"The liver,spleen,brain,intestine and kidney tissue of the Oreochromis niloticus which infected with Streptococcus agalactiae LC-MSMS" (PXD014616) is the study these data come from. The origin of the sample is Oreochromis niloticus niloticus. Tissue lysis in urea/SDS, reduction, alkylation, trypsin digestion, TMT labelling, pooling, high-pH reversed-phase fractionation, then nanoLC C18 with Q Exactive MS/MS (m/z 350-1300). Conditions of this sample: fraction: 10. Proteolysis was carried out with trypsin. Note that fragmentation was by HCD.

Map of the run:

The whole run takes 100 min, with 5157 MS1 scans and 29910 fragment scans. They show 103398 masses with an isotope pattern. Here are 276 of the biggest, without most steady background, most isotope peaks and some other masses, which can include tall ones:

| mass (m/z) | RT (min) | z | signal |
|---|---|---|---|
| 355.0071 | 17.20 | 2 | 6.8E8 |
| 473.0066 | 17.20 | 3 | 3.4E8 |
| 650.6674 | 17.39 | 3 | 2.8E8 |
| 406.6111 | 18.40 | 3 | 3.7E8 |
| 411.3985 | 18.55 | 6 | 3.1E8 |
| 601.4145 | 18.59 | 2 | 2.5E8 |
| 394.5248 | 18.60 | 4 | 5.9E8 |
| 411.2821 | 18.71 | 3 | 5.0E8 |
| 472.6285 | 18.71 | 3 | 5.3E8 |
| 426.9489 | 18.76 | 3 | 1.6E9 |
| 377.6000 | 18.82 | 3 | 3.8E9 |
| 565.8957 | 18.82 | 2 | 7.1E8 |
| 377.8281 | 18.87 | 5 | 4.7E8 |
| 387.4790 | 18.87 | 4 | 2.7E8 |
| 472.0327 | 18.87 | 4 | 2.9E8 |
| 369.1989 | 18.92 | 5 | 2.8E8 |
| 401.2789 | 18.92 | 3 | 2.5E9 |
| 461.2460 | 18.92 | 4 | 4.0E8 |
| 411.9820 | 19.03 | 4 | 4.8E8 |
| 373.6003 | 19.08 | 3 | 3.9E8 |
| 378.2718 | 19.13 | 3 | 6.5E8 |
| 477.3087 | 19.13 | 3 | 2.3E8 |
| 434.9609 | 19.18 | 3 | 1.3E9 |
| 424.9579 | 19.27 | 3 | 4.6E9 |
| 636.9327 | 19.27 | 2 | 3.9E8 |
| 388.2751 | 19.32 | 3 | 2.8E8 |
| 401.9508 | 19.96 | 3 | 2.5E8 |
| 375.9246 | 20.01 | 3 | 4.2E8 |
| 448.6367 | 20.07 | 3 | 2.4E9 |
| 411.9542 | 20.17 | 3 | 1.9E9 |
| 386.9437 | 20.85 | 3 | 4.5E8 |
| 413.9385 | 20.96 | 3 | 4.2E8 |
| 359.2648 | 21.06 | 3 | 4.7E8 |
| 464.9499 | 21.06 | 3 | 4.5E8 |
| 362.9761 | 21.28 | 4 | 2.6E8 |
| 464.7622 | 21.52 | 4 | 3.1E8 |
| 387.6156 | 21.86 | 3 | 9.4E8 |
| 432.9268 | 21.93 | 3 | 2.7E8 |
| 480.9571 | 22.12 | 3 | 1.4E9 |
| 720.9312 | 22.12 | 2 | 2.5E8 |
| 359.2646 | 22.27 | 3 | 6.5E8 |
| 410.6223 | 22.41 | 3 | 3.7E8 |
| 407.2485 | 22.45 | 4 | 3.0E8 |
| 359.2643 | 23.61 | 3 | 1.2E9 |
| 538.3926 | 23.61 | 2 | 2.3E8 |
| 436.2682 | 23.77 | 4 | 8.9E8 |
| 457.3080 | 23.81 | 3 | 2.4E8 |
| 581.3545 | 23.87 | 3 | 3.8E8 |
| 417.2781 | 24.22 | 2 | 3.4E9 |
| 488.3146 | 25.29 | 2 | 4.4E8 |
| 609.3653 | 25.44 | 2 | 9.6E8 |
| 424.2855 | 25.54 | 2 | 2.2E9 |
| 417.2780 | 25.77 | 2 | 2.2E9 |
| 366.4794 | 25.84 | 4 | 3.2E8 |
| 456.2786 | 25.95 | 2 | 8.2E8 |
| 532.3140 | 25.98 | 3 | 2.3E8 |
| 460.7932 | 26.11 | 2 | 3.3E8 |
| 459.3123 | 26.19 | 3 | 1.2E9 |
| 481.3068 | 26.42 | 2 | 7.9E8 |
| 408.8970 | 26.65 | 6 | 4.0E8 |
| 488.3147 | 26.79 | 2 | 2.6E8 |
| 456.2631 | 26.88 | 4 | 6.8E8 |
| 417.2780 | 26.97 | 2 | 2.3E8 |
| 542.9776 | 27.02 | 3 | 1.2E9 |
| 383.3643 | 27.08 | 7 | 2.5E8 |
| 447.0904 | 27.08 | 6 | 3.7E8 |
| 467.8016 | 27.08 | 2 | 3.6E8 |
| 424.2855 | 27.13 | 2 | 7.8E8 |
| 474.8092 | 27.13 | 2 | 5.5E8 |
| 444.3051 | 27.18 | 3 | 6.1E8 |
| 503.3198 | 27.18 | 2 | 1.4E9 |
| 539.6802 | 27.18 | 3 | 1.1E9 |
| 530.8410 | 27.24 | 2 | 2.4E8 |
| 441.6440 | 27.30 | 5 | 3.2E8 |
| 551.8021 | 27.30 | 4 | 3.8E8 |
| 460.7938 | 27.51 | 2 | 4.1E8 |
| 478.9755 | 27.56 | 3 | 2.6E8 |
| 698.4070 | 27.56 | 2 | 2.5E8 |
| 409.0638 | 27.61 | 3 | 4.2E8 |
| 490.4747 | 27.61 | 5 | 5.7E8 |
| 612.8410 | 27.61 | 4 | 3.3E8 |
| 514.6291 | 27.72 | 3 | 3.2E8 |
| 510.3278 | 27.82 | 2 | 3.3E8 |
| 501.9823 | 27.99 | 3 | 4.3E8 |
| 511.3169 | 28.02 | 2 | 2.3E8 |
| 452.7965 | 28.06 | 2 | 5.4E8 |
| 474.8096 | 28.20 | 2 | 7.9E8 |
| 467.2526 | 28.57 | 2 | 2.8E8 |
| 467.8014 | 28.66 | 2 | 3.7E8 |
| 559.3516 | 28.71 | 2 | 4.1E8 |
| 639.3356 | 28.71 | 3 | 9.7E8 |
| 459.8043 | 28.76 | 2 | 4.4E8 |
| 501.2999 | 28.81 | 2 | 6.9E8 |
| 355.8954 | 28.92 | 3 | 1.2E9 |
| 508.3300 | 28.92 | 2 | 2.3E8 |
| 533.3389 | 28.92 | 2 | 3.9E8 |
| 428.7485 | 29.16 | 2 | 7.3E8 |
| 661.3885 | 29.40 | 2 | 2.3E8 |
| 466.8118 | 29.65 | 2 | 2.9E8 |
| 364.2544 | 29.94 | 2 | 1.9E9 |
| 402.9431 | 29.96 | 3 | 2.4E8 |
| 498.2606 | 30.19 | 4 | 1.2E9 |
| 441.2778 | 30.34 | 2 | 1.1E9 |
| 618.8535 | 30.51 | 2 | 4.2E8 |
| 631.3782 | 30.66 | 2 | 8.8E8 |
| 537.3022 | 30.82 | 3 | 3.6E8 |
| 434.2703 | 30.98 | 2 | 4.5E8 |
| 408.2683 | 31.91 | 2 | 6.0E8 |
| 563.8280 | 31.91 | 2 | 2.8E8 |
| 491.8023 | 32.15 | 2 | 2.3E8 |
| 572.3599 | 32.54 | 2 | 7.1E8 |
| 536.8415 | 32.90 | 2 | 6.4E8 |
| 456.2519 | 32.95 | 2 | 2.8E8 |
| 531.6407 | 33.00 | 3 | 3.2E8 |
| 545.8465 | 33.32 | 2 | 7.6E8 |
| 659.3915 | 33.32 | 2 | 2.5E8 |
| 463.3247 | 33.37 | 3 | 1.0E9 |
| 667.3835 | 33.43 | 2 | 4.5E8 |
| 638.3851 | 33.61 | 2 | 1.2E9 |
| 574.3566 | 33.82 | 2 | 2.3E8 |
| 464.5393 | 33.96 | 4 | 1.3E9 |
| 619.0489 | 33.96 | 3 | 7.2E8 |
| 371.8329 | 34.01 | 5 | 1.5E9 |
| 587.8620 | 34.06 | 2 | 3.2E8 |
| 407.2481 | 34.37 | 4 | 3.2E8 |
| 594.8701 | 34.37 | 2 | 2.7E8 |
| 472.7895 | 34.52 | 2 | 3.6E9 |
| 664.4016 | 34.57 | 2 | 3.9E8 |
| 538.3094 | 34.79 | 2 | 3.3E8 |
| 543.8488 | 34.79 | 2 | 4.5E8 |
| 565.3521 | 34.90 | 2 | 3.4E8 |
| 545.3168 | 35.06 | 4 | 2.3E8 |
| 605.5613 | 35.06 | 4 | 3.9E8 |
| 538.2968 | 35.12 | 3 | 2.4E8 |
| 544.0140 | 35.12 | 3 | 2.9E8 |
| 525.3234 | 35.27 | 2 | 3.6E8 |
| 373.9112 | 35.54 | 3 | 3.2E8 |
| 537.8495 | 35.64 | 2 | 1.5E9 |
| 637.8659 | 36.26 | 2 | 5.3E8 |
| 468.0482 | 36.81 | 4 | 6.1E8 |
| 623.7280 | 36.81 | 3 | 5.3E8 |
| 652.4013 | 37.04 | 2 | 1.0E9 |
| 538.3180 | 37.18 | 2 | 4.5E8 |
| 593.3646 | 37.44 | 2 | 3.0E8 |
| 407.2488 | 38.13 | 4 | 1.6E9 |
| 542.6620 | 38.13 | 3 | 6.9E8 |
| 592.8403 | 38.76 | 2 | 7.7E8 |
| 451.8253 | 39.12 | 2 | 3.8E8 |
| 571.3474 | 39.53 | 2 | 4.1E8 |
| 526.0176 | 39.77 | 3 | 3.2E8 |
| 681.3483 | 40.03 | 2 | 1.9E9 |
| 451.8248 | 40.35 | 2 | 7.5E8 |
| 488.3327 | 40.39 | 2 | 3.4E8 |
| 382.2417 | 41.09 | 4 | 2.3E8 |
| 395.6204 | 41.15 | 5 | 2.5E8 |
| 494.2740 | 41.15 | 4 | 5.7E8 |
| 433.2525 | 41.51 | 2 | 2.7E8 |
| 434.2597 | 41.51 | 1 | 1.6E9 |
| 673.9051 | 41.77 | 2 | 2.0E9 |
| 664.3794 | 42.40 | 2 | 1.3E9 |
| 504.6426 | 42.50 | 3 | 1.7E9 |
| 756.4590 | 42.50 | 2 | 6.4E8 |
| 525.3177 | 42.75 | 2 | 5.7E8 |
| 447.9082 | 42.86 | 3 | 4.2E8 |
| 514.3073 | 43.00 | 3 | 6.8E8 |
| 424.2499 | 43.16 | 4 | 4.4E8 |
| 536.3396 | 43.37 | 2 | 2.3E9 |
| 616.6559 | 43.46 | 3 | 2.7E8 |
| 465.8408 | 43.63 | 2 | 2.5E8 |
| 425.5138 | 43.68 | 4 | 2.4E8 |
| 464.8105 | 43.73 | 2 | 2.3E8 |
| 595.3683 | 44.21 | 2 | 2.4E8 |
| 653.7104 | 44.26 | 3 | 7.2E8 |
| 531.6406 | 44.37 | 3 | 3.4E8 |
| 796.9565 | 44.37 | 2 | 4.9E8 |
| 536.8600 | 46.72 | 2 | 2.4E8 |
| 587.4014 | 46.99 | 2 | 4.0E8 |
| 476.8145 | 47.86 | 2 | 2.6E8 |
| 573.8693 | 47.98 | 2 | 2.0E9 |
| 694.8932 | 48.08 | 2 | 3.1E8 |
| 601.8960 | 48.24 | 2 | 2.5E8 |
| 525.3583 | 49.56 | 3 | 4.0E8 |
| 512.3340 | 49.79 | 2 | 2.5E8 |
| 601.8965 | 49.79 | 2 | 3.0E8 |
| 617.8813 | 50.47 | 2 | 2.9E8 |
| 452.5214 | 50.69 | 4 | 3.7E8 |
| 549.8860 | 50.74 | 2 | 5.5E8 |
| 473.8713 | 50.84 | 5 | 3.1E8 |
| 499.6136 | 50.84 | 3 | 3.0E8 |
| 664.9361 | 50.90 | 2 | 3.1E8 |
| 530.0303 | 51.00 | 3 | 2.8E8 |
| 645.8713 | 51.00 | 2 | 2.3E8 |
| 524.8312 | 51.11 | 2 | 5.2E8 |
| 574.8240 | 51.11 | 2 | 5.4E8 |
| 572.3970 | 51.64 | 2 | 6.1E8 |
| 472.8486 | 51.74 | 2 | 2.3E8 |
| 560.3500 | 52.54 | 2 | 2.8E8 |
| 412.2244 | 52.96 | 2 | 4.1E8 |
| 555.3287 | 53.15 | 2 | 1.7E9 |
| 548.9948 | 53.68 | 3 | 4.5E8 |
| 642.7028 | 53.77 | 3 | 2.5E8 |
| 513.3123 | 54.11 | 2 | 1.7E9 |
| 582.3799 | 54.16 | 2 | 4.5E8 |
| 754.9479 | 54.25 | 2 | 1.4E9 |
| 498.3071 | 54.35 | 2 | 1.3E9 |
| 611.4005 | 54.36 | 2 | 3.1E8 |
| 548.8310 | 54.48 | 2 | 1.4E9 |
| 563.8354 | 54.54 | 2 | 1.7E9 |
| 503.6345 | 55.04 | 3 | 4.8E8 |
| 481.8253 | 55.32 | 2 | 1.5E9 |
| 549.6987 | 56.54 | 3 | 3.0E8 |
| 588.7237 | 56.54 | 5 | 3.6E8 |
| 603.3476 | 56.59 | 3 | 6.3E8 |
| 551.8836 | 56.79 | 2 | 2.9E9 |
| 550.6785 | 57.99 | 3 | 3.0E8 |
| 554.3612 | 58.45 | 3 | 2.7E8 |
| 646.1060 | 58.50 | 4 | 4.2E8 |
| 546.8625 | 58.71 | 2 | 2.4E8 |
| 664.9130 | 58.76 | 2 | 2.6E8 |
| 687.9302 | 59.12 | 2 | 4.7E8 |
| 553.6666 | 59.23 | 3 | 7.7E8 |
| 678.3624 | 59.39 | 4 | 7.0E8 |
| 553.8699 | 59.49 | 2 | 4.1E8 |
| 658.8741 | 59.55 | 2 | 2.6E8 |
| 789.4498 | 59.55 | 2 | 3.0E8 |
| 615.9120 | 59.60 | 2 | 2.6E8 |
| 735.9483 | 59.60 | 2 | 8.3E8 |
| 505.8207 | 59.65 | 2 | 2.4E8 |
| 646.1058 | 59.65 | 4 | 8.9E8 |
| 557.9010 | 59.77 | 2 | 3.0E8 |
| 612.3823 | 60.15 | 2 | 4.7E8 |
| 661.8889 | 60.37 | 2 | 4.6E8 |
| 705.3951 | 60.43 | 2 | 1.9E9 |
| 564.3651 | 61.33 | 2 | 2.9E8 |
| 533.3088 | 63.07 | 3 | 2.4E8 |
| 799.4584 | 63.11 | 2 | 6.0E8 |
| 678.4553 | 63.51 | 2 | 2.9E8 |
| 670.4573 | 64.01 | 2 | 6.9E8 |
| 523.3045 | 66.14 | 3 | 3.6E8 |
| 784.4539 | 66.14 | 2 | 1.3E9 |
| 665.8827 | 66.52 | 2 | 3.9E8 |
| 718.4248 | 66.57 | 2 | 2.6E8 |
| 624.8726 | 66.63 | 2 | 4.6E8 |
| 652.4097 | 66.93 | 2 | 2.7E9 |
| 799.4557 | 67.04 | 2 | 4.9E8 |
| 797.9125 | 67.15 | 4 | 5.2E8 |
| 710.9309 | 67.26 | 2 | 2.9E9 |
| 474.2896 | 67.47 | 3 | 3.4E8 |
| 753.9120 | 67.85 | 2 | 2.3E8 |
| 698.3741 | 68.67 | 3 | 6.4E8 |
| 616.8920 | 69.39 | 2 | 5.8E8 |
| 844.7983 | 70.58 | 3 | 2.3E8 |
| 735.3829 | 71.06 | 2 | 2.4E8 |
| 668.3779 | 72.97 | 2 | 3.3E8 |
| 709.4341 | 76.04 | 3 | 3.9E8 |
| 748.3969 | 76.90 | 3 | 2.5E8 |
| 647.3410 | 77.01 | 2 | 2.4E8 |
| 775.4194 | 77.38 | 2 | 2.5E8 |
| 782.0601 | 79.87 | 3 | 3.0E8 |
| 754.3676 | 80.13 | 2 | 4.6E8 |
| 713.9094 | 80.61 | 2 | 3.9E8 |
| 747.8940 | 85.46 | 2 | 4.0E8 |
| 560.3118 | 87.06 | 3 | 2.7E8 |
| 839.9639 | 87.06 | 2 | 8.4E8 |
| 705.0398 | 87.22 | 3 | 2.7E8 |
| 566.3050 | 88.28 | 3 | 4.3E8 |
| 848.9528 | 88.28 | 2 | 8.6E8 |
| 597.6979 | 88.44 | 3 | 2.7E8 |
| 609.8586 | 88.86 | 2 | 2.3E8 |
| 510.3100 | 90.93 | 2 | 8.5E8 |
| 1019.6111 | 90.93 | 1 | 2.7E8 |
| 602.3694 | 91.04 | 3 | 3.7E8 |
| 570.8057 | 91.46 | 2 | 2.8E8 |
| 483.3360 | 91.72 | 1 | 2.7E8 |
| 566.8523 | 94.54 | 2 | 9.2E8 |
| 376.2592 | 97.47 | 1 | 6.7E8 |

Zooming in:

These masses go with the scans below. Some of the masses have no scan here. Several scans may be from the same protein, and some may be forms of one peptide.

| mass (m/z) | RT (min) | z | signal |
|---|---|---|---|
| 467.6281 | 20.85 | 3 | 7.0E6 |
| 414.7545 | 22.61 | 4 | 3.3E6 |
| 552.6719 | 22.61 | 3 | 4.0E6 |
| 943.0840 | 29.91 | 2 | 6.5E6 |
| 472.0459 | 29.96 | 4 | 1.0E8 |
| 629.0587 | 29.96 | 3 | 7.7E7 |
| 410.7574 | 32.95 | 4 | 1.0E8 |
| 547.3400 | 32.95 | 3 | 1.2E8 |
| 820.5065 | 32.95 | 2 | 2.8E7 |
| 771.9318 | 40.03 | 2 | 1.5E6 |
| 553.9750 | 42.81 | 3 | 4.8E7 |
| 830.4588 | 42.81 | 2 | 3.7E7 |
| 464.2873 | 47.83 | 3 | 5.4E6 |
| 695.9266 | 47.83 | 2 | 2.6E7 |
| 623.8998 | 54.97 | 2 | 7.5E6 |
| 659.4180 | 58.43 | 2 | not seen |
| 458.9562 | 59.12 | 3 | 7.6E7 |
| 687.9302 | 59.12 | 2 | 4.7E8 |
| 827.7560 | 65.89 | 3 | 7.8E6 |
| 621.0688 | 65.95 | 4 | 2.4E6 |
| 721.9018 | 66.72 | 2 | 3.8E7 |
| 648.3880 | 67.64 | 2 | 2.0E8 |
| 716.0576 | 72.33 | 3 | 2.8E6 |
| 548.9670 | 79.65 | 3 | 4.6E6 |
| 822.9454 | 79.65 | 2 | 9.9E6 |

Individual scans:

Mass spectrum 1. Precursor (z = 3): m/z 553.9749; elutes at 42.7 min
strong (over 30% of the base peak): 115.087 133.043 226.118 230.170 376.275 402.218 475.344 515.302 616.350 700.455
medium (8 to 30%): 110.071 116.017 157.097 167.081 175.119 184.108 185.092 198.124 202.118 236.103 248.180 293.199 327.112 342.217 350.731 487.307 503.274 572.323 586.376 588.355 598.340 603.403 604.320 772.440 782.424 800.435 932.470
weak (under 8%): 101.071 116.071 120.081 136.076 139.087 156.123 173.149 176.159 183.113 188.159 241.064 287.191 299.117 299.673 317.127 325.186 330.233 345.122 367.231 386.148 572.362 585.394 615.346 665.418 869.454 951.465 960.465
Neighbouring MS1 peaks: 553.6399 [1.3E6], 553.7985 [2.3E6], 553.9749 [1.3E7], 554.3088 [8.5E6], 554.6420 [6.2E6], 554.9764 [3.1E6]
What each peak is:
imm Q: 101.071
imm C(cam): 133.043
int PS-CO: 157.097
int PS-H2O: 167.081
int PS: 185.092
int PQ-CO: 198.124
int PQ: 226.118
whole tag: 230.170
b1: 287.191
int PQV: 325.186
int PSC(cam)-H2O: 327.112
y4-NH3²⁺: 342.217
int PSC(cam): 345.122
y4²⁺: 350.731
y1: 376.275
int C(cam)PQ: 386.148
b2: 402.218
y2: 475.344
a3: 487.307
b3: 515.302
y3-H2O: 585.394
y3-NH3: 586.376
a4: 588.355
b4-H2O: 598.340
y3: 603.403
b4: 616.350
y4: 700.455
a6: 772.440
b6-H2O: 782.424
b6: 800.435
a7: 932.470
b7: 960.465
Peptide call: (tmt)-GDLTPSC(cam)PQVK(tmt) (confident, 99%)
Source protein: a variant or close relative of Hemoglobin subunit alpha-B (LOC109201896, A0A669CMU2)

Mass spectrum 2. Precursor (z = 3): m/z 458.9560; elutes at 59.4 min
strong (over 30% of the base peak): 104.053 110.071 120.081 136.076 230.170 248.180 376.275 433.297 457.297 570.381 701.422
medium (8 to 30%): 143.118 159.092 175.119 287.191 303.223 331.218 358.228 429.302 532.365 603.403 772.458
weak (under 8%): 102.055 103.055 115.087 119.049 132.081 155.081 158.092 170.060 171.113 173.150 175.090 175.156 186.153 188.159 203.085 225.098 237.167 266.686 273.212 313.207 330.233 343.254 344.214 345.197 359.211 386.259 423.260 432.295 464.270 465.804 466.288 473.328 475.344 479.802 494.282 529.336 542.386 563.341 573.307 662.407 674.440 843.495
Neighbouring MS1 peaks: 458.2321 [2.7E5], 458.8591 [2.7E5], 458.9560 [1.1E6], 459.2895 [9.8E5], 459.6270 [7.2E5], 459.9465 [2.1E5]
What each peak is:
imm M: 104.053
int AV-CO: 143.118
int AV: 171.113
int MA-CO: 175.090
int MA: 203.085
whole tag: 230.170
y3²⁺: 266.686
b1: 287.191
a2: 330.233
b2: 358.228
y1: 376.275
a3: 429.302
y2: 433.297
b3: 457.297
y3: 532.365
a4: 542.386
b4: 570.381
y4: 603.403
y5: 674.440
b5: 701.422
b6: 772.458
b7: 843.495
Peptide call: (tmt)-GAVIMAAVGK(tmt) (confident, 99%)
Source protein: a variant or close relative of Hemoglobin subunit alpha-B (LOC109201896, A0A669CMU2)

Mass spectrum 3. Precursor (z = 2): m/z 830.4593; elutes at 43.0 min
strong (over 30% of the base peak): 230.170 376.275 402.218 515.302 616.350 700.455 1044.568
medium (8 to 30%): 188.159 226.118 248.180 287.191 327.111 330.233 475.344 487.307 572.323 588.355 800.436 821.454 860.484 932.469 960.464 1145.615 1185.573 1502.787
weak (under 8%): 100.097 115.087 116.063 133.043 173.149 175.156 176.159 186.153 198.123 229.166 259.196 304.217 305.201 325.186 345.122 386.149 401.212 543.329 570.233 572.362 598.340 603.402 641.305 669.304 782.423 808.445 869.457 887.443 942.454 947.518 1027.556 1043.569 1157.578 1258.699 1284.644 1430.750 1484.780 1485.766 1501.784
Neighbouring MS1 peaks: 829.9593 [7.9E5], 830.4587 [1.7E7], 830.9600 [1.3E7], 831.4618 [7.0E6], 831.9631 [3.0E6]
The same neutral mass as scan 1, in a different charge state and at about the same time. The peaks in common include scan 1's b3, b4, b6, b7, y1, y2, y3 and y4.
What each peak is:
imm C(cam): 133.043
int PQ-CO: 198.123
int PQ: 226.118
whole tag: 230.170
a1: 259.196
b1: 287.191
int PQV: 325.186
int PSC(cam)-H2O: 327.111
int PSC(cam): 345.122
y1: 376.275
int C(cam)PQ: 386.149
b2: 402.218
y2: 475.344
a3: 487.307
b3: 515.302
int PSC(cam)PQ: 570.233
a4: 588.355
b4-H2O: 598.340
y3: 603.402
b4: 616.350
int PSC(cam)PQV: 669.304
y4: 700.455
b6-H2O: 782.423
b6: 800.436
precursor-H2O²⁺: 821.454
y5: 860.484
a7: 932.469
b7-H2O: 942.454
y6: 947.518
b7: 960.464
y7: 1044.568
y8: 1145.615
a9: 1157.578
b9: 1185.573
y9: 1258.699
b10: 1284.644
Peptide call: (tmt)-GDLTPSC(cam)PQVK(tmt) (confident, 99%)
Source protein: a variant or close relative of Hemoglobin subunit alpha-B (LOC109201896, A0A669CMU2)

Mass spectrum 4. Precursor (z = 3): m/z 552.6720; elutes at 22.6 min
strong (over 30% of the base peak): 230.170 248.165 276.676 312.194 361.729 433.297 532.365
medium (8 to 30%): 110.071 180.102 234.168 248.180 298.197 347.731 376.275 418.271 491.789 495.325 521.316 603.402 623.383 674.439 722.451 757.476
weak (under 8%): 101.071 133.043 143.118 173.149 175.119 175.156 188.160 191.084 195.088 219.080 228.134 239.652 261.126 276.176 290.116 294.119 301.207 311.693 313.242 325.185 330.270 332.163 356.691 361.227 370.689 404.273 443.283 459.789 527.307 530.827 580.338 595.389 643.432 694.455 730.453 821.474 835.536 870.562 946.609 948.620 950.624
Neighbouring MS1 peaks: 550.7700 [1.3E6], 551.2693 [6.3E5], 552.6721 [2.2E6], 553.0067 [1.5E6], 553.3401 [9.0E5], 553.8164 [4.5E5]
Compared with scan 2, the neutral mass is about 281.15 Da heavier. Shared peaks include that scan's y1, y2, y3, y4 and y5.
What each peak is:
imm H: 110.071
int M(ox)A-CO: 191.084
int HG: 195.088
int M(ox)A: 219.080
int GAV: 228.134
whole tag: 230.170
b2-NH3²⁺: 239.652
b2²⁺: 248.165
int IM(ox): 261.126
b3²⁺: 276.676
int M(ox)AA: 290.116
b4²⁺: 312.194
a1: 330.270
int IM(ox)A: 332.163
b5²⁺: 361.729
y1: 376.275
b6²⁺: 418.271
y2: 433.297
b7²⁺: 491.789
b2: 495.325
b8²⁺: 527.307
y3: 532.365
a4: 595.389
y4: 603.402
b4: 623.383
y5: 674.439
a5: 694.455
b5: 722.451
y6-CH4SO: 757.476
y6: 821.474
b6: 835.536
y7-CH4SO: 870.562
Peptide call: (tmt)-KHGAVIM(ox)AAVGK(tmt) (fairly confident, 85%); K(tmt)HGAVIM(ox)AAVGK(tmt) (doubtful, 15%)
Source protein: a variant or close relative of Hemoglobin subunit alpha-B (LOC109201896, A0A669CMU2)

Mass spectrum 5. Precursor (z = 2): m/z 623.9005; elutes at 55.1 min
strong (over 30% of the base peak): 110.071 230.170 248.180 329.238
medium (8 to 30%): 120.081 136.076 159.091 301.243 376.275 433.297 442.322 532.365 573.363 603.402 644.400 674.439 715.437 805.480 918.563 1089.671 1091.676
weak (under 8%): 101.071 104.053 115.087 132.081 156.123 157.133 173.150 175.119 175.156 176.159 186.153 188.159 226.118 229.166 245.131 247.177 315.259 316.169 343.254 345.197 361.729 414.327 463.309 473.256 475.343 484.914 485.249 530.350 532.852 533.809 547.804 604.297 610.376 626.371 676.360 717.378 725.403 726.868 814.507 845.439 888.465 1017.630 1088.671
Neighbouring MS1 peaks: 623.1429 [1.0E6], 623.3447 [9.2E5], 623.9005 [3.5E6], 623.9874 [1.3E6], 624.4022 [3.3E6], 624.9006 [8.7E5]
Against scan 2, the neutral mass is about 128.06 Da lighter. The peaks in common include that scan's y1, y2, y3, y4 and y5. Shifted by that mass: that scan's b3 to 329.238 (b1 here), b4 to 442.322 (b2 here), b5 to 573.363 (b3 here), b6 to 644.400 (b4 here), b7 to 715.437 (b5 here).
What each peak is:
imm M: 104.053
whole tag: 230.170
a1: 301.243
int IMA: 316.169
b1: 329.238
y1: 376.275
a2: 414.327
y2: 433.297
b2: 442.322
y3: 532.365
b3: 573.363
y4: 603.402
b4: 644.400
y5: 674.439
b5: 715.437
y6: 805.480
b6: 814.507
y7: 918.563
Peptide call: (tmt)-VIMAAVGK(tmt) (confident, 99%)
Source protein: a variant or close relative of Hemoglobin subunit alpha-B (LOC109201896, A0A669CMU2)

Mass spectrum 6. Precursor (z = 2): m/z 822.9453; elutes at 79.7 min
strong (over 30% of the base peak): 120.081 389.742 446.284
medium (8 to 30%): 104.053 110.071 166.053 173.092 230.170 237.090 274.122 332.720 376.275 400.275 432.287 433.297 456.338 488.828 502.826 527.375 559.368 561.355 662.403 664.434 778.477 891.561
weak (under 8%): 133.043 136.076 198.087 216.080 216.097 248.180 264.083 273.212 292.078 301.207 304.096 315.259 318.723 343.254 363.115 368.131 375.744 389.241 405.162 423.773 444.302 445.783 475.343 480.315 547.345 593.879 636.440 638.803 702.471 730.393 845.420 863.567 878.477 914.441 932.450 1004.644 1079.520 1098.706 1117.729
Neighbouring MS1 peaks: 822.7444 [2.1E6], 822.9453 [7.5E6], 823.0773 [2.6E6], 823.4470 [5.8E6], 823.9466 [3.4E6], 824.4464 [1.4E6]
What each peak is:
imm M: 104.053
imm H: 110.071
imm C(cam): 133.043
y1: 166.053
y2-CH4SO: 173.092
whole tag: 230.170
y2: 237.090
a1: 315.259
b1: 343.254
int C(cam)MA: 363.115
y3: 368.131
int LC(cam)M: 405.162
b6²⁺: 446.284
b2: 456.338
b7²⁺: 502.826
b3: 527.375
b8²⁺: 559.368
a4: 636.440
b4: 664.434
b5: 778.477
a6: 863.567
b6: 891.561
b7: 1004.644
b8: 1117.729
Peptide call: (tmt)-ILAHNLILC(cam)MAM(ox) (leaning, 80%); (tmt)-ILAHNIILC(cam)MAM(ox) (doubtful, 20%)
Source protein: a variant or close relative of Hemoglobin subunit alpha-B (LOC109201896, A0A669CMU2)

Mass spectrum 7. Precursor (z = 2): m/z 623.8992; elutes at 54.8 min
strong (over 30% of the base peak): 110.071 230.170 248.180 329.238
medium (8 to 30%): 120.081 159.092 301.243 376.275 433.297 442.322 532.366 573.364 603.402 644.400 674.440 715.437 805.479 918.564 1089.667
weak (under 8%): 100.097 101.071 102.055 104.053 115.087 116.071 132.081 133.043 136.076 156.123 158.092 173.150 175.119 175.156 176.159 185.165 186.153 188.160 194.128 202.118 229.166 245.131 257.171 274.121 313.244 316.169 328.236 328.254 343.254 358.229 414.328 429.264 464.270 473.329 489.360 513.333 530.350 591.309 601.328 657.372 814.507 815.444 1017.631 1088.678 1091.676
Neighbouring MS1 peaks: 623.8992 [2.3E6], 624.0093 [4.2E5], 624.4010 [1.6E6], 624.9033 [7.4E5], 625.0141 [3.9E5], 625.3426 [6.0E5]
Same precursor as scan 5 and at about the same time. Recurring here: that scan's b6, y1, y2, y3, y4, y5, y6 and y7.
What each peak is:
imm M: 104.053
whole tag: 230.170
int MAA: 274.121
a1: 301.243
int IMA: 316.169
b1: 329.238
y1: 376.275
a2: 414.328
y2: 433.297
b2: 442.322
y3: 532.366
b3: 573.364
y4: 603.402
b4: 644.400
y5: 674.440
b5: 715.437
y6: 805.479
b6: 814.507
y7: 918.564
Peptide call: (tmt)-VIMAAVGK(tmt) (confident, 99%)
Source protein: a variant or close relative of Hemoglobin subunit alpha-B (LOC109201896, A0A669CMU2)

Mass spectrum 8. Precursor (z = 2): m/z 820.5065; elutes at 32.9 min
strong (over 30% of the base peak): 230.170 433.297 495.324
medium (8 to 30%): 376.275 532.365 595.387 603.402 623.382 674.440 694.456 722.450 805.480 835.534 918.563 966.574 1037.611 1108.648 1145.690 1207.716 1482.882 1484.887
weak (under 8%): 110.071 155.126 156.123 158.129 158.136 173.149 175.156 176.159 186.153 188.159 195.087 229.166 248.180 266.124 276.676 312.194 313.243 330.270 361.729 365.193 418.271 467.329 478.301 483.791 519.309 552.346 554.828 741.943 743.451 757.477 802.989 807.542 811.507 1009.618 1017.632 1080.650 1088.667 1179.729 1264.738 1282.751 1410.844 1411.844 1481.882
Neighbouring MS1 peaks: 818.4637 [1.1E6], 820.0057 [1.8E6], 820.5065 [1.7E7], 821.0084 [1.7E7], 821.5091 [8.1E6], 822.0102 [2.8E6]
Relative to scan 4, the neutral mass is about 16.00 Da lighter. The peaks in common include scan 4's b5, b6, b6²⁺, y1, y2, y3, y4 and y5. Moved by the same mass, divided by the ion's charge: scan 4's b7²⁺ to 483.791, b8²⁺ to 519.309, y6 to 805.480.
What each peak is:
imm H: 110.071
int HG: 195.087
whole tag: 230.170
int HGA: 266.124
a1: 330.270
int HGAV: 365.193
y1: 376.275
b6²⁺: 418.271
y2: 433.297
a2: 467.329
b2-NH3: 478.301
b7²⁺: 483.791
b2: 495.324
b8²⁺: 519.309
y3: 532.365
b3: 552.346
b9²⁺: 554.828
a4: 595.387
y4: 603.402
b4: 623.382
y5: 674.440
a5: 694.456
b5: 722.450
y6: 805.480
a6: 807.542
precursor-H2O²⁺: 811.507
b6: 835.534
y7: 918.563
b7: 966.574
a8: 1009.618
y8: 1017.632
b8: 1037.611
a9: 1080.650
y9: 1088.667
b9: 1108.648
y10: 1145.690
a10: 1179.729
b10: 1207.716
b11: 1264.738
y11: 1282.751
Peptide call: K(tmt)HGAVIMAAVGK(tmt) (fairly confident, 95%); (tmt)-KHGAVIMAAVGK(tmt) (doubtful, 5%)
Source protein: a variant or close relative of Hemoglobin subunit alpha-B (LOC109201896, A0A669CMU2)

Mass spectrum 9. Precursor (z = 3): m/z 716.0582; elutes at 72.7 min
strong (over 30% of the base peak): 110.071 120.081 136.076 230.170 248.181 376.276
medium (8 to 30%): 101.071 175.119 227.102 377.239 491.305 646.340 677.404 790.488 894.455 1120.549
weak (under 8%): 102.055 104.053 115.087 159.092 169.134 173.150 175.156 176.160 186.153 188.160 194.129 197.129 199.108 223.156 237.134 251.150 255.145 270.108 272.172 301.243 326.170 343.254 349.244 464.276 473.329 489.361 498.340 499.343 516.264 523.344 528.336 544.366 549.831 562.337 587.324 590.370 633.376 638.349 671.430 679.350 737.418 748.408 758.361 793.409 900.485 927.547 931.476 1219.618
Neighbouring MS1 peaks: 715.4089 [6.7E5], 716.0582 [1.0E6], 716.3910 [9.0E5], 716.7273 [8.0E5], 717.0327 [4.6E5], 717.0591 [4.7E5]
What each peak is:
imm E: 102.055
imm H: 110.071
imm F: 120.081
int TP: 199.108
int HL-CO: 223.156
int PE: 227.102
whole tag: 230.170
int VH: 237.134
int HL: 251.150
int PGD: 270.108
int PEV: 326.170
a1: 349.244
y1: 376.276
b1: 377.239
y6²⁺: 464.276
y2: 491.305
y3: 590.370
b4: 646.340
y4: 677.404
y5: 790.488
b5: 793.409
b6: 894.455
y6: 927.547
b8: 1120.549
b9: 1219.618
Peptide call: (tmt)-FPGDFTPEVHLSVDK(tmt) (confident, 99%)
Source protein: a variant or close relative of Hemoglobin subunit alpha-B (LOC109201896, A0A669CMU2)

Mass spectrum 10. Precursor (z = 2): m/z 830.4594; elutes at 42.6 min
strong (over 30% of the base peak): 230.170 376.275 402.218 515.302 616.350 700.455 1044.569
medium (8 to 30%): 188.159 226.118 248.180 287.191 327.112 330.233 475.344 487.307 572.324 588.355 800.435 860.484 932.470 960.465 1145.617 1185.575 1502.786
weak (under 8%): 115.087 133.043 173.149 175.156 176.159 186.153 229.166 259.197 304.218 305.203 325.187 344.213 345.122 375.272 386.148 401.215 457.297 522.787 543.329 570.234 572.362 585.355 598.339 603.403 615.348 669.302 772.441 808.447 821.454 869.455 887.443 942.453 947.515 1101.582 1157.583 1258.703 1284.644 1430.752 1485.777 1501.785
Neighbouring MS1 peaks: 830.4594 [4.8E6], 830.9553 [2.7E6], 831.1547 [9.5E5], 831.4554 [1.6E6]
Same precursor as scan 3 and at about the same time. Shared peaks include that scan's y2, y3, y4, y5, y6, y7, y8 and y9.
What each peak is:
imm C(cam): 133.043
int PQ: 226.118
whole tag: 230.170
a1: 259.197
b1: 287.191
int PQV: 325.187
int PSC(cam)-H2O: 327.112
int PSC(cam): 345.122
y1: 376.275
int C(cam)PQ: 386.148
b2: 402.218
y2: 475.344
a3: 487.307
b3: 515.302
y7²⁺: 522.787
int PSC(cam)PQ: 570.234
a4: 588.355
b4-H2O: 598.339
y3: 603.403
b4: 616.350
int PSC(cam)PQV: 669.302
y4: 700.455
a6: 772.441
b6: 800.435
precursor-H2O²⁺: 821.454
y5: 860.484
a7: 932.470
b7-H2O: 942.453
y6: 947.515
b7: 960.465
y7: 1044.569
y8: 1145.617
a9: 1157.583
b9: 1185.575
y9: 1258.703
b10: 1284.644
Peptide call: (tmt)-GDLTPSC(cam)PQVK(tmt) (confident, 99%)
Source protein: a variant or close relative of Hemoglobin subunit alpha-B (LOC109201896, A0A669CMU2)

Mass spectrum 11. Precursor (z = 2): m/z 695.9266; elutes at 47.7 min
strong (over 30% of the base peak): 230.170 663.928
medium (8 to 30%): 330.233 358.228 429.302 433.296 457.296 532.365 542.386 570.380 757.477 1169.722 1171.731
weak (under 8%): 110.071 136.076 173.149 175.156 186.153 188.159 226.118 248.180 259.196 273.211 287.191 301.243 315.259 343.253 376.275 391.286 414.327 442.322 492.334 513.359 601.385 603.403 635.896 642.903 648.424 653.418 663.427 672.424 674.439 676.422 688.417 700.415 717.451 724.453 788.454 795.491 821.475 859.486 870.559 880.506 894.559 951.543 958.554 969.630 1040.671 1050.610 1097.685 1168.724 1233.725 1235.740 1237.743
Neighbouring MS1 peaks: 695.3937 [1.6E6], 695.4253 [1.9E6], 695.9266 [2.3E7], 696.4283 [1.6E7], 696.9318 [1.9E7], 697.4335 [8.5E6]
Against scan 2, the neutral mass is about 15.99 Da heavier. Shared peaks include scan 2's b2, b3, b4, y1, y2, y3, y4 and y5. Moved by the same mass: scan 2's b6 to 788.454, b7 to 859.486.
What each peak is:
whole tag: 230.170
a1: 259.196
b1: 287.191
a2: 330.233
b2: 358.228
y1: 376.275
a3: 429.302
y2: 433.296
b3: 457.296
y3: 532.365
a4: 542.386
b4: 570.380
y4: 603.403
b5-CH4SO: 653.418
precursor-CH4SO²⁺: 663.928
y5: 674.439
b6-CH4SO: 724.453
y6-CH4SO: 757.477
b6: 788.454
b7-CH4SO: 795.491
y6: 821.475
b7: 859.486
y7-CH4SO: 870.559
b8-CH4SO: 894.559
b8: 958.554
y8-CH4SO: 969.630
y9-CH4SO: 1040.671
Peptide call: (tmt)-GAVIM(ox)AAVGK(tmt) (confident, 99%)
Source protein: a variant or close relative of Hemoglobin subunit alpha-B (LOC109201896, A0A669CMU2)

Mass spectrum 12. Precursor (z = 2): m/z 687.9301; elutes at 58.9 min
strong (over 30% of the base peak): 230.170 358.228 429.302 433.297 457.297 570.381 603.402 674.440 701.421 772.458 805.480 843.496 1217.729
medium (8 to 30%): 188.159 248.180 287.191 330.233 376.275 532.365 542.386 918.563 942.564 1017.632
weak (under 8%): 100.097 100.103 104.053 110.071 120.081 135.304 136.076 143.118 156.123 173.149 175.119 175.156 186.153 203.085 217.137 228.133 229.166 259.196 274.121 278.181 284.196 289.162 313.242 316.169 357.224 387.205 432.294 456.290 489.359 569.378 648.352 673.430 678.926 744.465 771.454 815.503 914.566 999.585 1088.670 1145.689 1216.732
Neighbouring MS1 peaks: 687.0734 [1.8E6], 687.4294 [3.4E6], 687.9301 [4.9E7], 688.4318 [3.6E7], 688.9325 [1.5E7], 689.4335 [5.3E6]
Same neutral mass as scan 2, at another charge and at about the same time. The peaks in common include that scan's b5, b6, b7, y1, y2, y3, y4 and y5.
What each peak is:
imm M: 104.053
int MA: 203.085
int AVG: 228.133
whole tag: 230.170
a1: 259.196
int MAA: 274.121
int AVI: 284.196
b1: 287.191
int IMA: 316.169
a2: 330.233
b2: 358.228
y1: 376.275
int IMAA: 387.205
a3: 429.302
y2: 433.297
b3: 457.297
y3: 532.365
a4: 542.386
b4: 570.381
y4: 603.402
a5: 673.430
y5: 674.440
precursor-H2O²⁺: 678.926
b5: 701.421
a6: 744.465
b6: 772.458
y6: 805.480
a7: 815.503
b7: 843.496
a8: 914.566
y7: 918.563
b8: 942.564
b9: 999.585
y8: 1017.632
y9: 1088.670
Peptide call: (tmt)-GAVIMAAVGK(tmt) (confident, 99%)
Source protein: a variant or close relative of Hemoglobin subunit alpha-B (LOC109201896, A0A669CMU2)

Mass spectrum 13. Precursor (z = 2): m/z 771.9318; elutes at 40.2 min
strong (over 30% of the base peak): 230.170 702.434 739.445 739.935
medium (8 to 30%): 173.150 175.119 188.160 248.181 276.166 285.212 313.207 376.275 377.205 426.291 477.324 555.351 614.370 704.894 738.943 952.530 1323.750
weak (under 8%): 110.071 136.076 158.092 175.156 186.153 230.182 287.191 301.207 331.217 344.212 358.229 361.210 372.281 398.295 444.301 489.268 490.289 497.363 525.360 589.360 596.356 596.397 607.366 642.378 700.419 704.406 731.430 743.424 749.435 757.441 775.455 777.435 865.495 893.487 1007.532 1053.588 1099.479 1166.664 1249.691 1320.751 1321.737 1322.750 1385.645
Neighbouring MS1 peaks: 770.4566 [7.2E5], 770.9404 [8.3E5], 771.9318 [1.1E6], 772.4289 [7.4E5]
What each peak is:
imm Y: 136.076
whole tag: 230.170
y1: 376.275
b1: 377.205
b2-CH4SO: 426.291
y2: 477.324
b2: 490.289
b4-CH4SO: 614.370
y4: 702.434
precursor-CH4SO²⁺: 739.935
b5-CH4SO: 777.435
y5: 865.495
y6: 952.530
y8: 1166.664
Peptide call: (tmt)-M(ox)LTSYPQTK(tmt) (confident, 99%)
Source protein: a variant or close relative of Hemoglobin subunit alpha-B (LOC109201896, A0A669CMU2)

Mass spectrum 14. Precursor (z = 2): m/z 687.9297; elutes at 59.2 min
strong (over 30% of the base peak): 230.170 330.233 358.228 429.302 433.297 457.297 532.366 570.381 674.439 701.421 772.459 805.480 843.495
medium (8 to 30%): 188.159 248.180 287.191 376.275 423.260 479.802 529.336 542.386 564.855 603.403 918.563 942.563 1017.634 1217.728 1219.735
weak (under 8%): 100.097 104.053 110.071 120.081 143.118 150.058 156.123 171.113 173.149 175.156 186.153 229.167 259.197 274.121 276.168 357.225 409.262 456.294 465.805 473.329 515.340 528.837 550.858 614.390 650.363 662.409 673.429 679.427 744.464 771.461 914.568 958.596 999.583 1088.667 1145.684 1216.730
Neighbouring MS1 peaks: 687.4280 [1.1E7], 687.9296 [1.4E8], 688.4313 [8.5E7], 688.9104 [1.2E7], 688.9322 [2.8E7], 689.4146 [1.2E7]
The same precursor as scan 12 and at about the same time. The peaks in common include scan 12's y2, y3, y4, y5, y6, y7, y8 and y9.
What each peak is:
imm M: 104.053
int AV-CO: 143.118
int AV: 171.113
whole tag: 230.170
a1: 259.197
int MAA: 274.121
b1: 287.191
a2: 330.233
b2: 358.228
y1: 376.275
a3: 429.302
y2: 433.297
b3: 457.297
y3-NH3: 515.340
y3: 532.366
a4: 542.386
b4: 570.381
y4: 603.403
a5: 673.429
y5: 674.439
b5: 701.421
a6: 744.464
b6: 772.459
y6: 805.480
b7: 843.495
a8: 914.568
y7: 918.563
b8: 942.563
b9: 999.583
y8: 1017.634
y9: 1088.667
Peptide call: (tmt)-GAVIMAAVGK(tmt) (confident, 99%)
Source protein: a variant or close relative of Hemoglobin subunit alpha-B (LOC109201896, A0A669CMU2)

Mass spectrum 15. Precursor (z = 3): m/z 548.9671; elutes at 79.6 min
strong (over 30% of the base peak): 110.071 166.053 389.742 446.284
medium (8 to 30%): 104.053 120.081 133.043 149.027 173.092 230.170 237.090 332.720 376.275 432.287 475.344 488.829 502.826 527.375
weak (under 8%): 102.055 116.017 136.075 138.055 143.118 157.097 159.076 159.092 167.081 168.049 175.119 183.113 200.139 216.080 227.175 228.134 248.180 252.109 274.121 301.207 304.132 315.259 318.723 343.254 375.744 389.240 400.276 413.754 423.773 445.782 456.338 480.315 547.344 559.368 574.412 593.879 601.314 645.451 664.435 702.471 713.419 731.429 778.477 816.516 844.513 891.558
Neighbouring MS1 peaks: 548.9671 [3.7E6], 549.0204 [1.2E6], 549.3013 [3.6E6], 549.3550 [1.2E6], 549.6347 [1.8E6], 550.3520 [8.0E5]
What each peak is:
y1-CH4SO: 102.055
imm M: 104.053
imm H: 110.071
imm C(cam): 133.043
y1: 166.053
y2-CH4SO: 173.092
int NL-CO: 200.139
int LI: 227.175
int NL: 228.134
whole tag: 230.170
y2: 237.090
int HN: 252.109
int LC(cam): 274.121
y3-CH4SO: 304.132
a1: 315.259
b4²⁺: 332.720
b1: 343.254
b5²⁺: 389.742
b6²⁺: 446.284
b2: 456.338
b7²⁺: 502.826
b3: 527.375
b8²⁺: 559.368
b4: 664.435
b5: 778.477
b6: 891.558
Peptide call: (tmt)-ILAHNLILC(cam)MAM(ox) (leaning, 80%); (tmt)-ILAHNIILC(cam)MAM(ox) (doubtful, 20%)
Source protein: a variant or close relative of Hemoglobin subunit alpha-B (LOC109201896, A0A669CMU2)

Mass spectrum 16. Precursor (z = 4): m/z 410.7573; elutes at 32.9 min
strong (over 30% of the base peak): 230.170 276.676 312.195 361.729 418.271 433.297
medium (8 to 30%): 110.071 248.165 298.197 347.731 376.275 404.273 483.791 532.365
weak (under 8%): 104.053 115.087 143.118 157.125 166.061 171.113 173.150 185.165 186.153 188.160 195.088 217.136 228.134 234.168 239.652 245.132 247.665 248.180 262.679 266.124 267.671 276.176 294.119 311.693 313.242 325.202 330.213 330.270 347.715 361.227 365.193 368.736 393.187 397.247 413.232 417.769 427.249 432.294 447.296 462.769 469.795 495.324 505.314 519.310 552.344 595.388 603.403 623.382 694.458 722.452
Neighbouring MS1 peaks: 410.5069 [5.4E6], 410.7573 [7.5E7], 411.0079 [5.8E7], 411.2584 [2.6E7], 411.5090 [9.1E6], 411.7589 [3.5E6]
The same neutral mass as scan 8, in a different charge state and at about the same time. A modification may sit on another residue here, which would move the fragments between the two sites. Shared peaks include scan 8's b5, b6²⁺, b7²⁺, b8²⁺, y1, y2, y3 and y4.
What each peak is:
imm M: 104.053
imm H: 110.071
int AV-CO: 143.118
int AV: 171.113
int HG: 195.088
int IM-CO: 217.136
int GAV: 228.134
whole tag: 230.170
b2-NH3²⁺: 239.652
int IM: 245.132
b2²⁺: 248.165
int HGA: 266.124
b3-H2O²⁺: 267.671
b3²⁺: 276.676
b4²⁺: 312.195
a1: 330.270
b5²⁺: 361.729
int HGAV: 365.193
y1: 376.275
b6²⁺: 418.271
y2: 433.297
b7²⁺: 483.791
b2: 495.324
b8²⁺: 519.310
y3: 532.365
b3: 552.344
a4: 595.388
y4: 603.403
b4: 623.382
a5: 694.458
b5: 722.452
Peptide call: (tmt)-KHGAVIMAAVGK(tmt) (leaning, 80%); K(tmt)HGAVIMAAVGK(tmt) (doubtful, 20%)
Source protein: a variant or close relative of Hemoglobin subunit alpha-B (LOC109201896, A0A669CMU2)

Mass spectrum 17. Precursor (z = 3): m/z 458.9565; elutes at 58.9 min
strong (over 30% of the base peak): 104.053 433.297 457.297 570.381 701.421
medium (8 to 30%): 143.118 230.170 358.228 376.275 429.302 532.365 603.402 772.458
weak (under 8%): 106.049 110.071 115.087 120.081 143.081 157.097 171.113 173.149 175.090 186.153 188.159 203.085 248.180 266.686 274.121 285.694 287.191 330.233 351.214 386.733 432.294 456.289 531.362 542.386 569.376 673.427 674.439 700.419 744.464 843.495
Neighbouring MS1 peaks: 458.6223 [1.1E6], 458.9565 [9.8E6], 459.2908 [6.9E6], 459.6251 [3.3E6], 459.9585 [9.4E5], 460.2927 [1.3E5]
Same precursor as scan 2 and at about the same time. Recurring here: that scan's b6, b7, y1, y2, y3, y3²⁺, y4 and y5.
What each peak is:
imm M: 104.053
int AA-CO: 115.087
int AA: 143.081
int AV-CO: 143.118
int VG: 157.097
int AV: 171.113
int MA-CO: 175.090
int MA: 203.085
whole tag: 230.170
y3²⁺: 266.686
int MAA: 274.121
b1: 287.191
a2: 330.233
b2: 358.228
y1: 376.275
a3: 429.302
y2: 433.297
b3: 457.297
y3: 532.365
a4: 542.386
b4: 570.381
y4: 603.402
a5: 673.427
y5: 674.439
b5: 701.421
a6: 744.464
b6: 772.458
b7: 843.495
Peptide call: (tmt)-GAVIMAAVGK(tmt) (confident, 99%)
Source protein: a variant or close relative of Hemoglobin subunit alpha-B (LOC109201896, A0A669CMU2)

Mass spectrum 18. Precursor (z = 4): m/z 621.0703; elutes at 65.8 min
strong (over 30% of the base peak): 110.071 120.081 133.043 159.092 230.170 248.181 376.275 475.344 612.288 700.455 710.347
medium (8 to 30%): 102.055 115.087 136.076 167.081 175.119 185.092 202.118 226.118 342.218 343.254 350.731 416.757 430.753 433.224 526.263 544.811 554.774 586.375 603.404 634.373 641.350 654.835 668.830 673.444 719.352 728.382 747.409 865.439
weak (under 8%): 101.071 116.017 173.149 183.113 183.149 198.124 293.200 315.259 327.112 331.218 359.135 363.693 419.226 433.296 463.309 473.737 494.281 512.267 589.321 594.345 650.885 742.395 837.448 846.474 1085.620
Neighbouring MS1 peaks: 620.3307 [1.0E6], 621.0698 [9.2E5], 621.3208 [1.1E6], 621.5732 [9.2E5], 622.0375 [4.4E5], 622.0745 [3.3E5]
Relative to scan 10, this peptide measures about 821.35 Da heavier. Recurring here: that scan's y1, y2, y3 and y4.
What each peak is:
imm Q: 101.071
imm H: 110.071
imm F: 120.081
imm C(cam): 133.043
imm Y: 136.076
imm W: 159.092
int PS-H2O: 167.081
int PS: 185.092
int PQ-CO: 198.124
int PQ: 226.118
whole tag: 230.170
b1: 331.218
y4-NH3²⁺: 342.218
y4²⁺: 350.731
int WGD: 359.135
y1: 376.275
b5²⁺: 433.224
y2: 475.344
b2: 494.281
b6²⁺: 526.263
b7²⁺: 554.774
y3-NH3: 586.375
y3: 603.404
b8²⁺: 612.288
b3: 641.350
b9²⁺: 668.830
y4: 700.455
b10-H2O²⁺: 710.347
b10²⁺: 719.352
b4: 728.382
a5: 837.448
b5: 865.439
Peptide call: (tmt)-TYFSHWGDLTPSC(cam)PQVK(tmt) (confident, 99%)
Source protein: a variant or close relative of Hemoglobin subunit alpha-B (LOC109201896, A0A669CMU2)

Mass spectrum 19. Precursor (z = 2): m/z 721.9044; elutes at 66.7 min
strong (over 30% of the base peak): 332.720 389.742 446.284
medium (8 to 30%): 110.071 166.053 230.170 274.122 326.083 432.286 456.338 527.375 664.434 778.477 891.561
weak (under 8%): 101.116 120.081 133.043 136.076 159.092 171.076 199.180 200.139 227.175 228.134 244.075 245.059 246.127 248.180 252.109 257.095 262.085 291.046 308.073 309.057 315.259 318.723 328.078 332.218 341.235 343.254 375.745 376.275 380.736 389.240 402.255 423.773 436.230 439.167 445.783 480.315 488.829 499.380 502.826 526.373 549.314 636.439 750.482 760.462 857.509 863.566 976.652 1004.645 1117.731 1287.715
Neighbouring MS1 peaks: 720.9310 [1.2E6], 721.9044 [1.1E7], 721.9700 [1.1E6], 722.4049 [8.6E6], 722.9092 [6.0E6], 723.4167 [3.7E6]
What each peak is:
imm H: 110.071
imm C(cam): 133.043
y1: 166.053
int LI-CO: 199.180
int NL-CO: 200.139
int LI: 227.175
int NL: 228.134
whole tag: 230.170
int LC(cam)-CO: 246.127
int HN: 252.109
y2-CH4SO: 262.085
int LC(cam): 274.122
y2-H2O: 308.073
a1: 315.259
y2: 326.083
b1: 343.254
b5-H2O²⁺: 380.736
b5²⁺: 389.742
int LAHN: 436.230
y3: 439.167
b6²⁺: 446.284
b2: 456.338
a3: 499.380
b7²⁺: 502.826
b3: 527.375
a4: 636.439
b4: 664.434
a5: 750.482
b5-H2O: 760.462
b5: 778.477
a6: 863.566
b6: 891.561
a7: 976.652
b7: 1004.645
b8: 1117.731
Peptide call: (tmt)-ILAHNLILC(cam)M(ox) (leaning, 80%); (tmt)-ILAHNIILC(cam)M(ox) (doubtful, 20%)
Source protein: a variant or close relative of Hemoglobin subunit alpha-B (LOC109201896, A0A669CMU2)

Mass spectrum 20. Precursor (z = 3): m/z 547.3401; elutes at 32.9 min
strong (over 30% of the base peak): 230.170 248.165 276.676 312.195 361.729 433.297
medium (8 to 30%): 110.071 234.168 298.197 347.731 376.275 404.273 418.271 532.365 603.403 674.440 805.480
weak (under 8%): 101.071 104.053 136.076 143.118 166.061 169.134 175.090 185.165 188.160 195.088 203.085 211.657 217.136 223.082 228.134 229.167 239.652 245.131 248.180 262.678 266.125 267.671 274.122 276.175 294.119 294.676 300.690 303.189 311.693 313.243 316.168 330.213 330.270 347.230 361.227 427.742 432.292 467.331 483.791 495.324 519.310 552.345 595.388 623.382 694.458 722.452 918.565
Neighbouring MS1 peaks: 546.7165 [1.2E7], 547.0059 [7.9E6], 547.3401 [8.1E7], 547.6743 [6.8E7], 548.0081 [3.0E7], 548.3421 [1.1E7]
The same neutral mass as scan 8, at another charge and at about the same time. A modification may sit on another residue here, which would move the fragments between the two sites. Shared peaks include that scan's b8²⁺, y1, y2, y3, y4, y5, y6 and y7.
What each peak is:
imm M: 104.053
imm H: 110.071
int MA-CO: 175.090
int HG: 195.088
int MA: 203.085
int IM-CO: 217.136
int GAV: 228.134
whole tag: 230.170
b2-NH3²⁺: 239.652
int IM: 245.131
b2²⁺: 248.165
int HGA: 266.125
b3-H2O²⁺: 267.671
int MAA: 274.122
b3²⁺: 276.676
b4-H2O²⁺: 303.189
b4²⁺: 312.195
int IMA: 316.168
a1: 330.270
b5²⁺: 361.729
y1: 376.275
b6²⁺: 418.271
y2: 433.297
a2: 467.331
b7²⁺: 483.791
b2: 495.324
b8²⁺: 519.310
y3: 532.365
b3: 552.345
a4: 595.388
y4: 603.403
b4: 623.382
y5: 674.440
a5: 694.458
b5: 722.452
y6: 805.480
y7: 918.565
Peptide call: (tmt)-KHGAVIMAAVGK(tmt) (fairly confident, 90%); K(tmt)HGAVIMAAVGK(tmt) (doubtful, 5%)
Source protein: a variant or close relative of Hemoglobin subunit alpha-B (LOC109201896, A0A669CMU2)

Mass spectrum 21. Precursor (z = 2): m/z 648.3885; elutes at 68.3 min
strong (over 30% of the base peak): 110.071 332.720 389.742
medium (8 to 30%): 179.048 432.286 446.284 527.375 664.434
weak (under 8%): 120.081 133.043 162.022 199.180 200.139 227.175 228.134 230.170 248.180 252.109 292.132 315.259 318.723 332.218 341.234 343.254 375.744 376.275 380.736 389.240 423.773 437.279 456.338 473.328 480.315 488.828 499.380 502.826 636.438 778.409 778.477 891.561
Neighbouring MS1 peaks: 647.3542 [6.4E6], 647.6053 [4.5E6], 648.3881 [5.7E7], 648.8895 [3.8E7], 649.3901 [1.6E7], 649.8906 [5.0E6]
What each peak is:
imm H: 110.071
imm C(cam): 133.043
y1: 179.048
int LI-CO: 199.180
int NL-CO: 200.139
int LI: 227.175
int NL: 228.134
whole tag: 230.170
int HN: 252.109
y2: 292.132
a1: 315.259
b4²⁺: 332.720
b1: 343.254
b5-H2O²⁺: 380.736
b5²⁺: 389.742
b6-H2O²⁺: 437.279
b6²⁺: 446.284
b2: 456.338
a3: 499.380
b7²⁺: 502.826
b3: 527.375
a4: 636.438
b4: 664.434
b5: 778.477
b6: 891.561
Peptide call: (tmt)-ILAHNLILC(cam) (leaning, 80%); (tmt)-ILAHNIILC(cam) (doubtful, 20%)
Source protein: a variant or close relative of Hemoglobin subunit alpha-B (LOC109201896, A0A669CMU2)

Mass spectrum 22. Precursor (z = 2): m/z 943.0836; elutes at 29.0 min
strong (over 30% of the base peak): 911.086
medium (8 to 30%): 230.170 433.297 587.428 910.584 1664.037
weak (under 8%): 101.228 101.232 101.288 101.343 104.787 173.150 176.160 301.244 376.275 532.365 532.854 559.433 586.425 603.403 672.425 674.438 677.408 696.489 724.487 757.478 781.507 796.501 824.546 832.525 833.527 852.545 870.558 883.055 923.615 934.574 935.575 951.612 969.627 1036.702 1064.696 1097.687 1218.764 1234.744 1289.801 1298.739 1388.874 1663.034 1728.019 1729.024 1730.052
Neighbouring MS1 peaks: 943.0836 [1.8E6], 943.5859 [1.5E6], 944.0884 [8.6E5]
Compared with scan 4, this peptide measures about 229.16 Da heavier. The peaks in common include that scan's y1, y2, y3, y4 and y5. Shifted by that mass, divided by the ion's charge: that scan's b2 to 724.487, b4 to 852.545, b5 to 951.612, b6 to 1064.696, b6²⁺ to 532.854.
What each peak is:
whole tag: 230.170
y1: 376.275
y2: 433.297
y3: 532.365
b6²⁺: 532.854
a1: 559.433
b1: 587.428
y4: 603.403
y5: 674.438
b9²⁺: 677.408
a2: 696.489
b2: 724.487
y6-CH4SO: 757.478
b3: 781.507
a4: 824.546
b4: 852.545
y7-CH4SO: 870.558
precursor-CH4SO²⁺: 911.086
a5: 923.615
b5: 951.612
y8-CH4SO: 969.627
a6: 1036.702
b6: 1064.696
y10-CH4SO: 1097.687
b8-CH4SO: 1218.764
y11-CH4SO: 1234.744
b9-CH4SO: 1289.801
y11: 1298.739
b10-CH4SO: 1388.874
Peptide call: (tmt)-K(tmt)HGAVIM(ox)AAVGK(tmt) (confident, 99%)
Source protein: a variant or close relative of Hemoglobin subunit alpha-B (LOC109201896, A0A669CMU2)

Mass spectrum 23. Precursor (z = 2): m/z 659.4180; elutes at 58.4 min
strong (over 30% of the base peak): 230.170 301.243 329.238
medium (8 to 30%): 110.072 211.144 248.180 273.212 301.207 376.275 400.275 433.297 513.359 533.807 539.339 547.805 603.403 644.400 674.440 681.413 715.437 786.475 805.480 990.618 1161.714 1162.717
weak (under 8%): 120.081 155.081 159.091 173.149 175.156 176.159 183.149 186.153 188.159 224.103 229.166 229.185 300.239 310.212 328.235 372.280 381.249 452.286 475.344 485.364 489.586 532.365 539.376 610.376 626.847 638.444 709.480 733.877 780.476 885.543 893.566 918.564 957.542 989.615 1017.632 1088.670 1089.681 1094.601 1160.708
Relative to scan 14, the neutral mass is about 57.02 Da lighter. Shared peaks include that scan's y1, y2, y3, y4, y5, y6, y7 and y8. Moved by the same mass: that scan's b2 to 301.207 (b1 here), b3 to 400.275 (b2 here), b4 to 513.359 (b3 here), b5 to 644.400 (b4 here), b6 to 715.437 (b5 here).
What each peak is:
whole tag: 230.170
a1: 273.212
b1: 301.207
a2: 372.280
y1: 376.275
b2: 400.275
y2: 433.297
a3: 485.364
b3: 513.359
y3: 532.365
y4: 603.403
b4: 644.400
y5: 674.440
b5: 715.437
b6: 786.475
y6: 805.480
b7: 885.543
y7: 918.564
y8: 1017.632
Peptide call: (tmt)-AVIMAAVGK(tmt) (confident, 99%)
Source protein: a variant or close relative of Hemoglobin subunit alpha-B (LOC109201896, A0A669CMU2)

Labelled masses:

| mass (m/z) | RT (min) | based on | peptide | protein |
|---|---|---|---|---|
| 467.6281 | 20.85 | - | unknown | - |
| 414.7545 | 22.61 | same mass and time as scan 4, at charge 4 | (tmt)-KHGAVIM(ox)AAVGK(tmt) (site uncertain) | a variant or close relative of Hemoglobin subunit alpha-B (A0A669CMU2) |
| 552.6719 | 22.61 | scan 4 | (tmt)-KHGAVIM(ox)AAVGK(tmt) (site uncertain) | a variant or close relative of Hemoglobin subunit alpha-B (A0A669CMU2) |
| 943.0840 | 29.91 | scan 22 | (tmt)-K(tmt)HGAVIM(ox)AAVGK(tmt) | a variant or close relative of Hemoglobin subunit alpha-B (A0A669CMU2) |
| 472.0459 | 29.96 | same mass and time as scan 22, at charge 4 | (tmt)-K(tmt)HGAVIM(ox)AAVGK(tmt) | a variant or close relative of Hemoglobin subunit alpha-B (A0A669CMU2) |
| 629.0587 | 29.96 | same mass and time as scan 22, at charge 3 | (tmt)-K(tmt)HGAVIM(ox)AAVGK(tmt) | a variant or close relative of Hemoglobin subunit alpha-B (A0A669CMU2) |
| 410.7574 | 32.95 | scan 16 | (tmt)-KHGAVIMAAVGK(tmt) (site uncertain) | a variant or close relative of Hemoglobin subunit alpha-B (A0A669CMU2) |
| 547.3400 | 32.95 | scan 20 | (tmt)-KHGAVIMAAVGK(tmt) (site uncertain) | a variant or close relative of Hemoglobin subunit alpha-B (A0A669CMU2) |
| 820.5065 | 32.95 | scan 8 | K(tmt)HGAVIMAAVGK(tmt) (site uncertain) | a variant or close relative of Hemoglobin subunit alpha-B (A0A669CMU2) |
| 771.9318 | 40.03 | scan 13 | (tmt)-M(ox)LTSYPQTK(tmt) | a variant or close relative of Hemoglobin subunit alpha-B (A0A669CMU2) |
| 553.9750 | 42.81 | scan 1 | (tmt)-GDLTPSC(cam)PQVK(tmt) | a variant or close relative of Hemoglobin subunit alpha-B (A0A669CMU2) |
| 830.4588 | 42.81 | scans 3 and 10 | (tmt)-GDLTPSC(cam)PQVK(tmt) | a variant or close relative of Hemoglobin subunit alpha-B (A0A669CMU2) |
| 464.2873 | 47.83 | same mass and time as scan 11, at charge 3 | (tmt)-GAVIM(ox)AAVGK(tmt) | a variant or close relative of Hemoglobin subunit alpha-B (A0A669CMU2) |
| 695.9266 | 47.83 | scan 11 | (tmt)-GAVIM(ox)AAVGK(tmt) | a variant or close relative of Hemoglobin subunit alpha-B (A0A669CMU2) |
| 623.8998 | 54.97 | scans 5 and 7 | (tmt)-VIMAAVGK(tmt) | a variant or close relative of Hemoglobin subunit alpha-B (A0A669CMU2) |
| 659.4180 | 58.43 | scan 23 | (tmt)-AVIMAAVGK(tmt) | a variant or close relative of Hemoglobin subunit alpha-B (A0A669CMU2) |
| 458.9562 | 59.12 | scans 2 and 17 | (tmt)-GAVIMAAVGK(tmt) | a variant or close relative of Hemoglobin subunit alpha-B (A0A669CMU2) |
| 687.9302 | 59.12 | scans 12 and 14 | (tmt)-GAVIMAAVGK(tmt) | a variant or close relative of Hemoglobin subunit alpha-B (A0A669CMU2) |
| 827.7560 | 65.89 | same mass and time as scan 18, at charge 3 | (tmt)-TYFSHWGDLTPSC(cam)PQVK(tmt) | a variant or close relative of Hemoglobin subunit alpha-B (A0A669CMU2) |
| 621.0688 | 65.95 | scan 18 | (tmt)-TYFSHWGDLTPSC(cam)PQVK(tmt) | a variant or close relative of Hemoglobin subunit alpha-B (A0A669CMU2) |
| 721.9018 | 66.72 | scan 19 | (tmt)-ILAHNLILC(cam)M(ox) (I or L uncertain) | a variant or close relative of Hemoglobin subunit alpha-B (A0A669CMU2) |
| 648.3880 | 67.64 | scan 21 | (tmt)-ILAHNLILC(cam) (I or L uncertain) | a variant or close relative of Hemoglobin subunit alpha-B (A0A669CMU2) |
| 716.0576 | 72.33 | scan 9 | (tmt)-FPGDFTPEVHLSVDK(tmt) | a variant or close relative of Hemoglobin subunit alpha-B (A0A669CMU2) |
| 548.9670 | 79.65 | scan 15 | (tmt)-ILAHNLILC(cam)MAM(ox) (I or L uncertain) | a variant or close relative of Hemoglobin subunit alpha-B (A0A669CMU2) |
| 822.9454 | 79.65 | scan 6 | (tmt)-ILAHNLILC(cam)MAM(ox) (I or L uncertain) | a variant or close relative of Hemoglobin subunit alpha-B (A0A669CMU2) |

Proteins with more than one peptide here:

- Scans 1, 2, 3, 4, 5, 6, 7, 8, 9, 10, 11, 12, 13, 14, 15, 16, 17, 18, 19, 20, 21, 22 and 23: 11 peptides of Hemoglobin subunit alpha-B (LOC109201896, A0A669CMU2) or of its close relatives.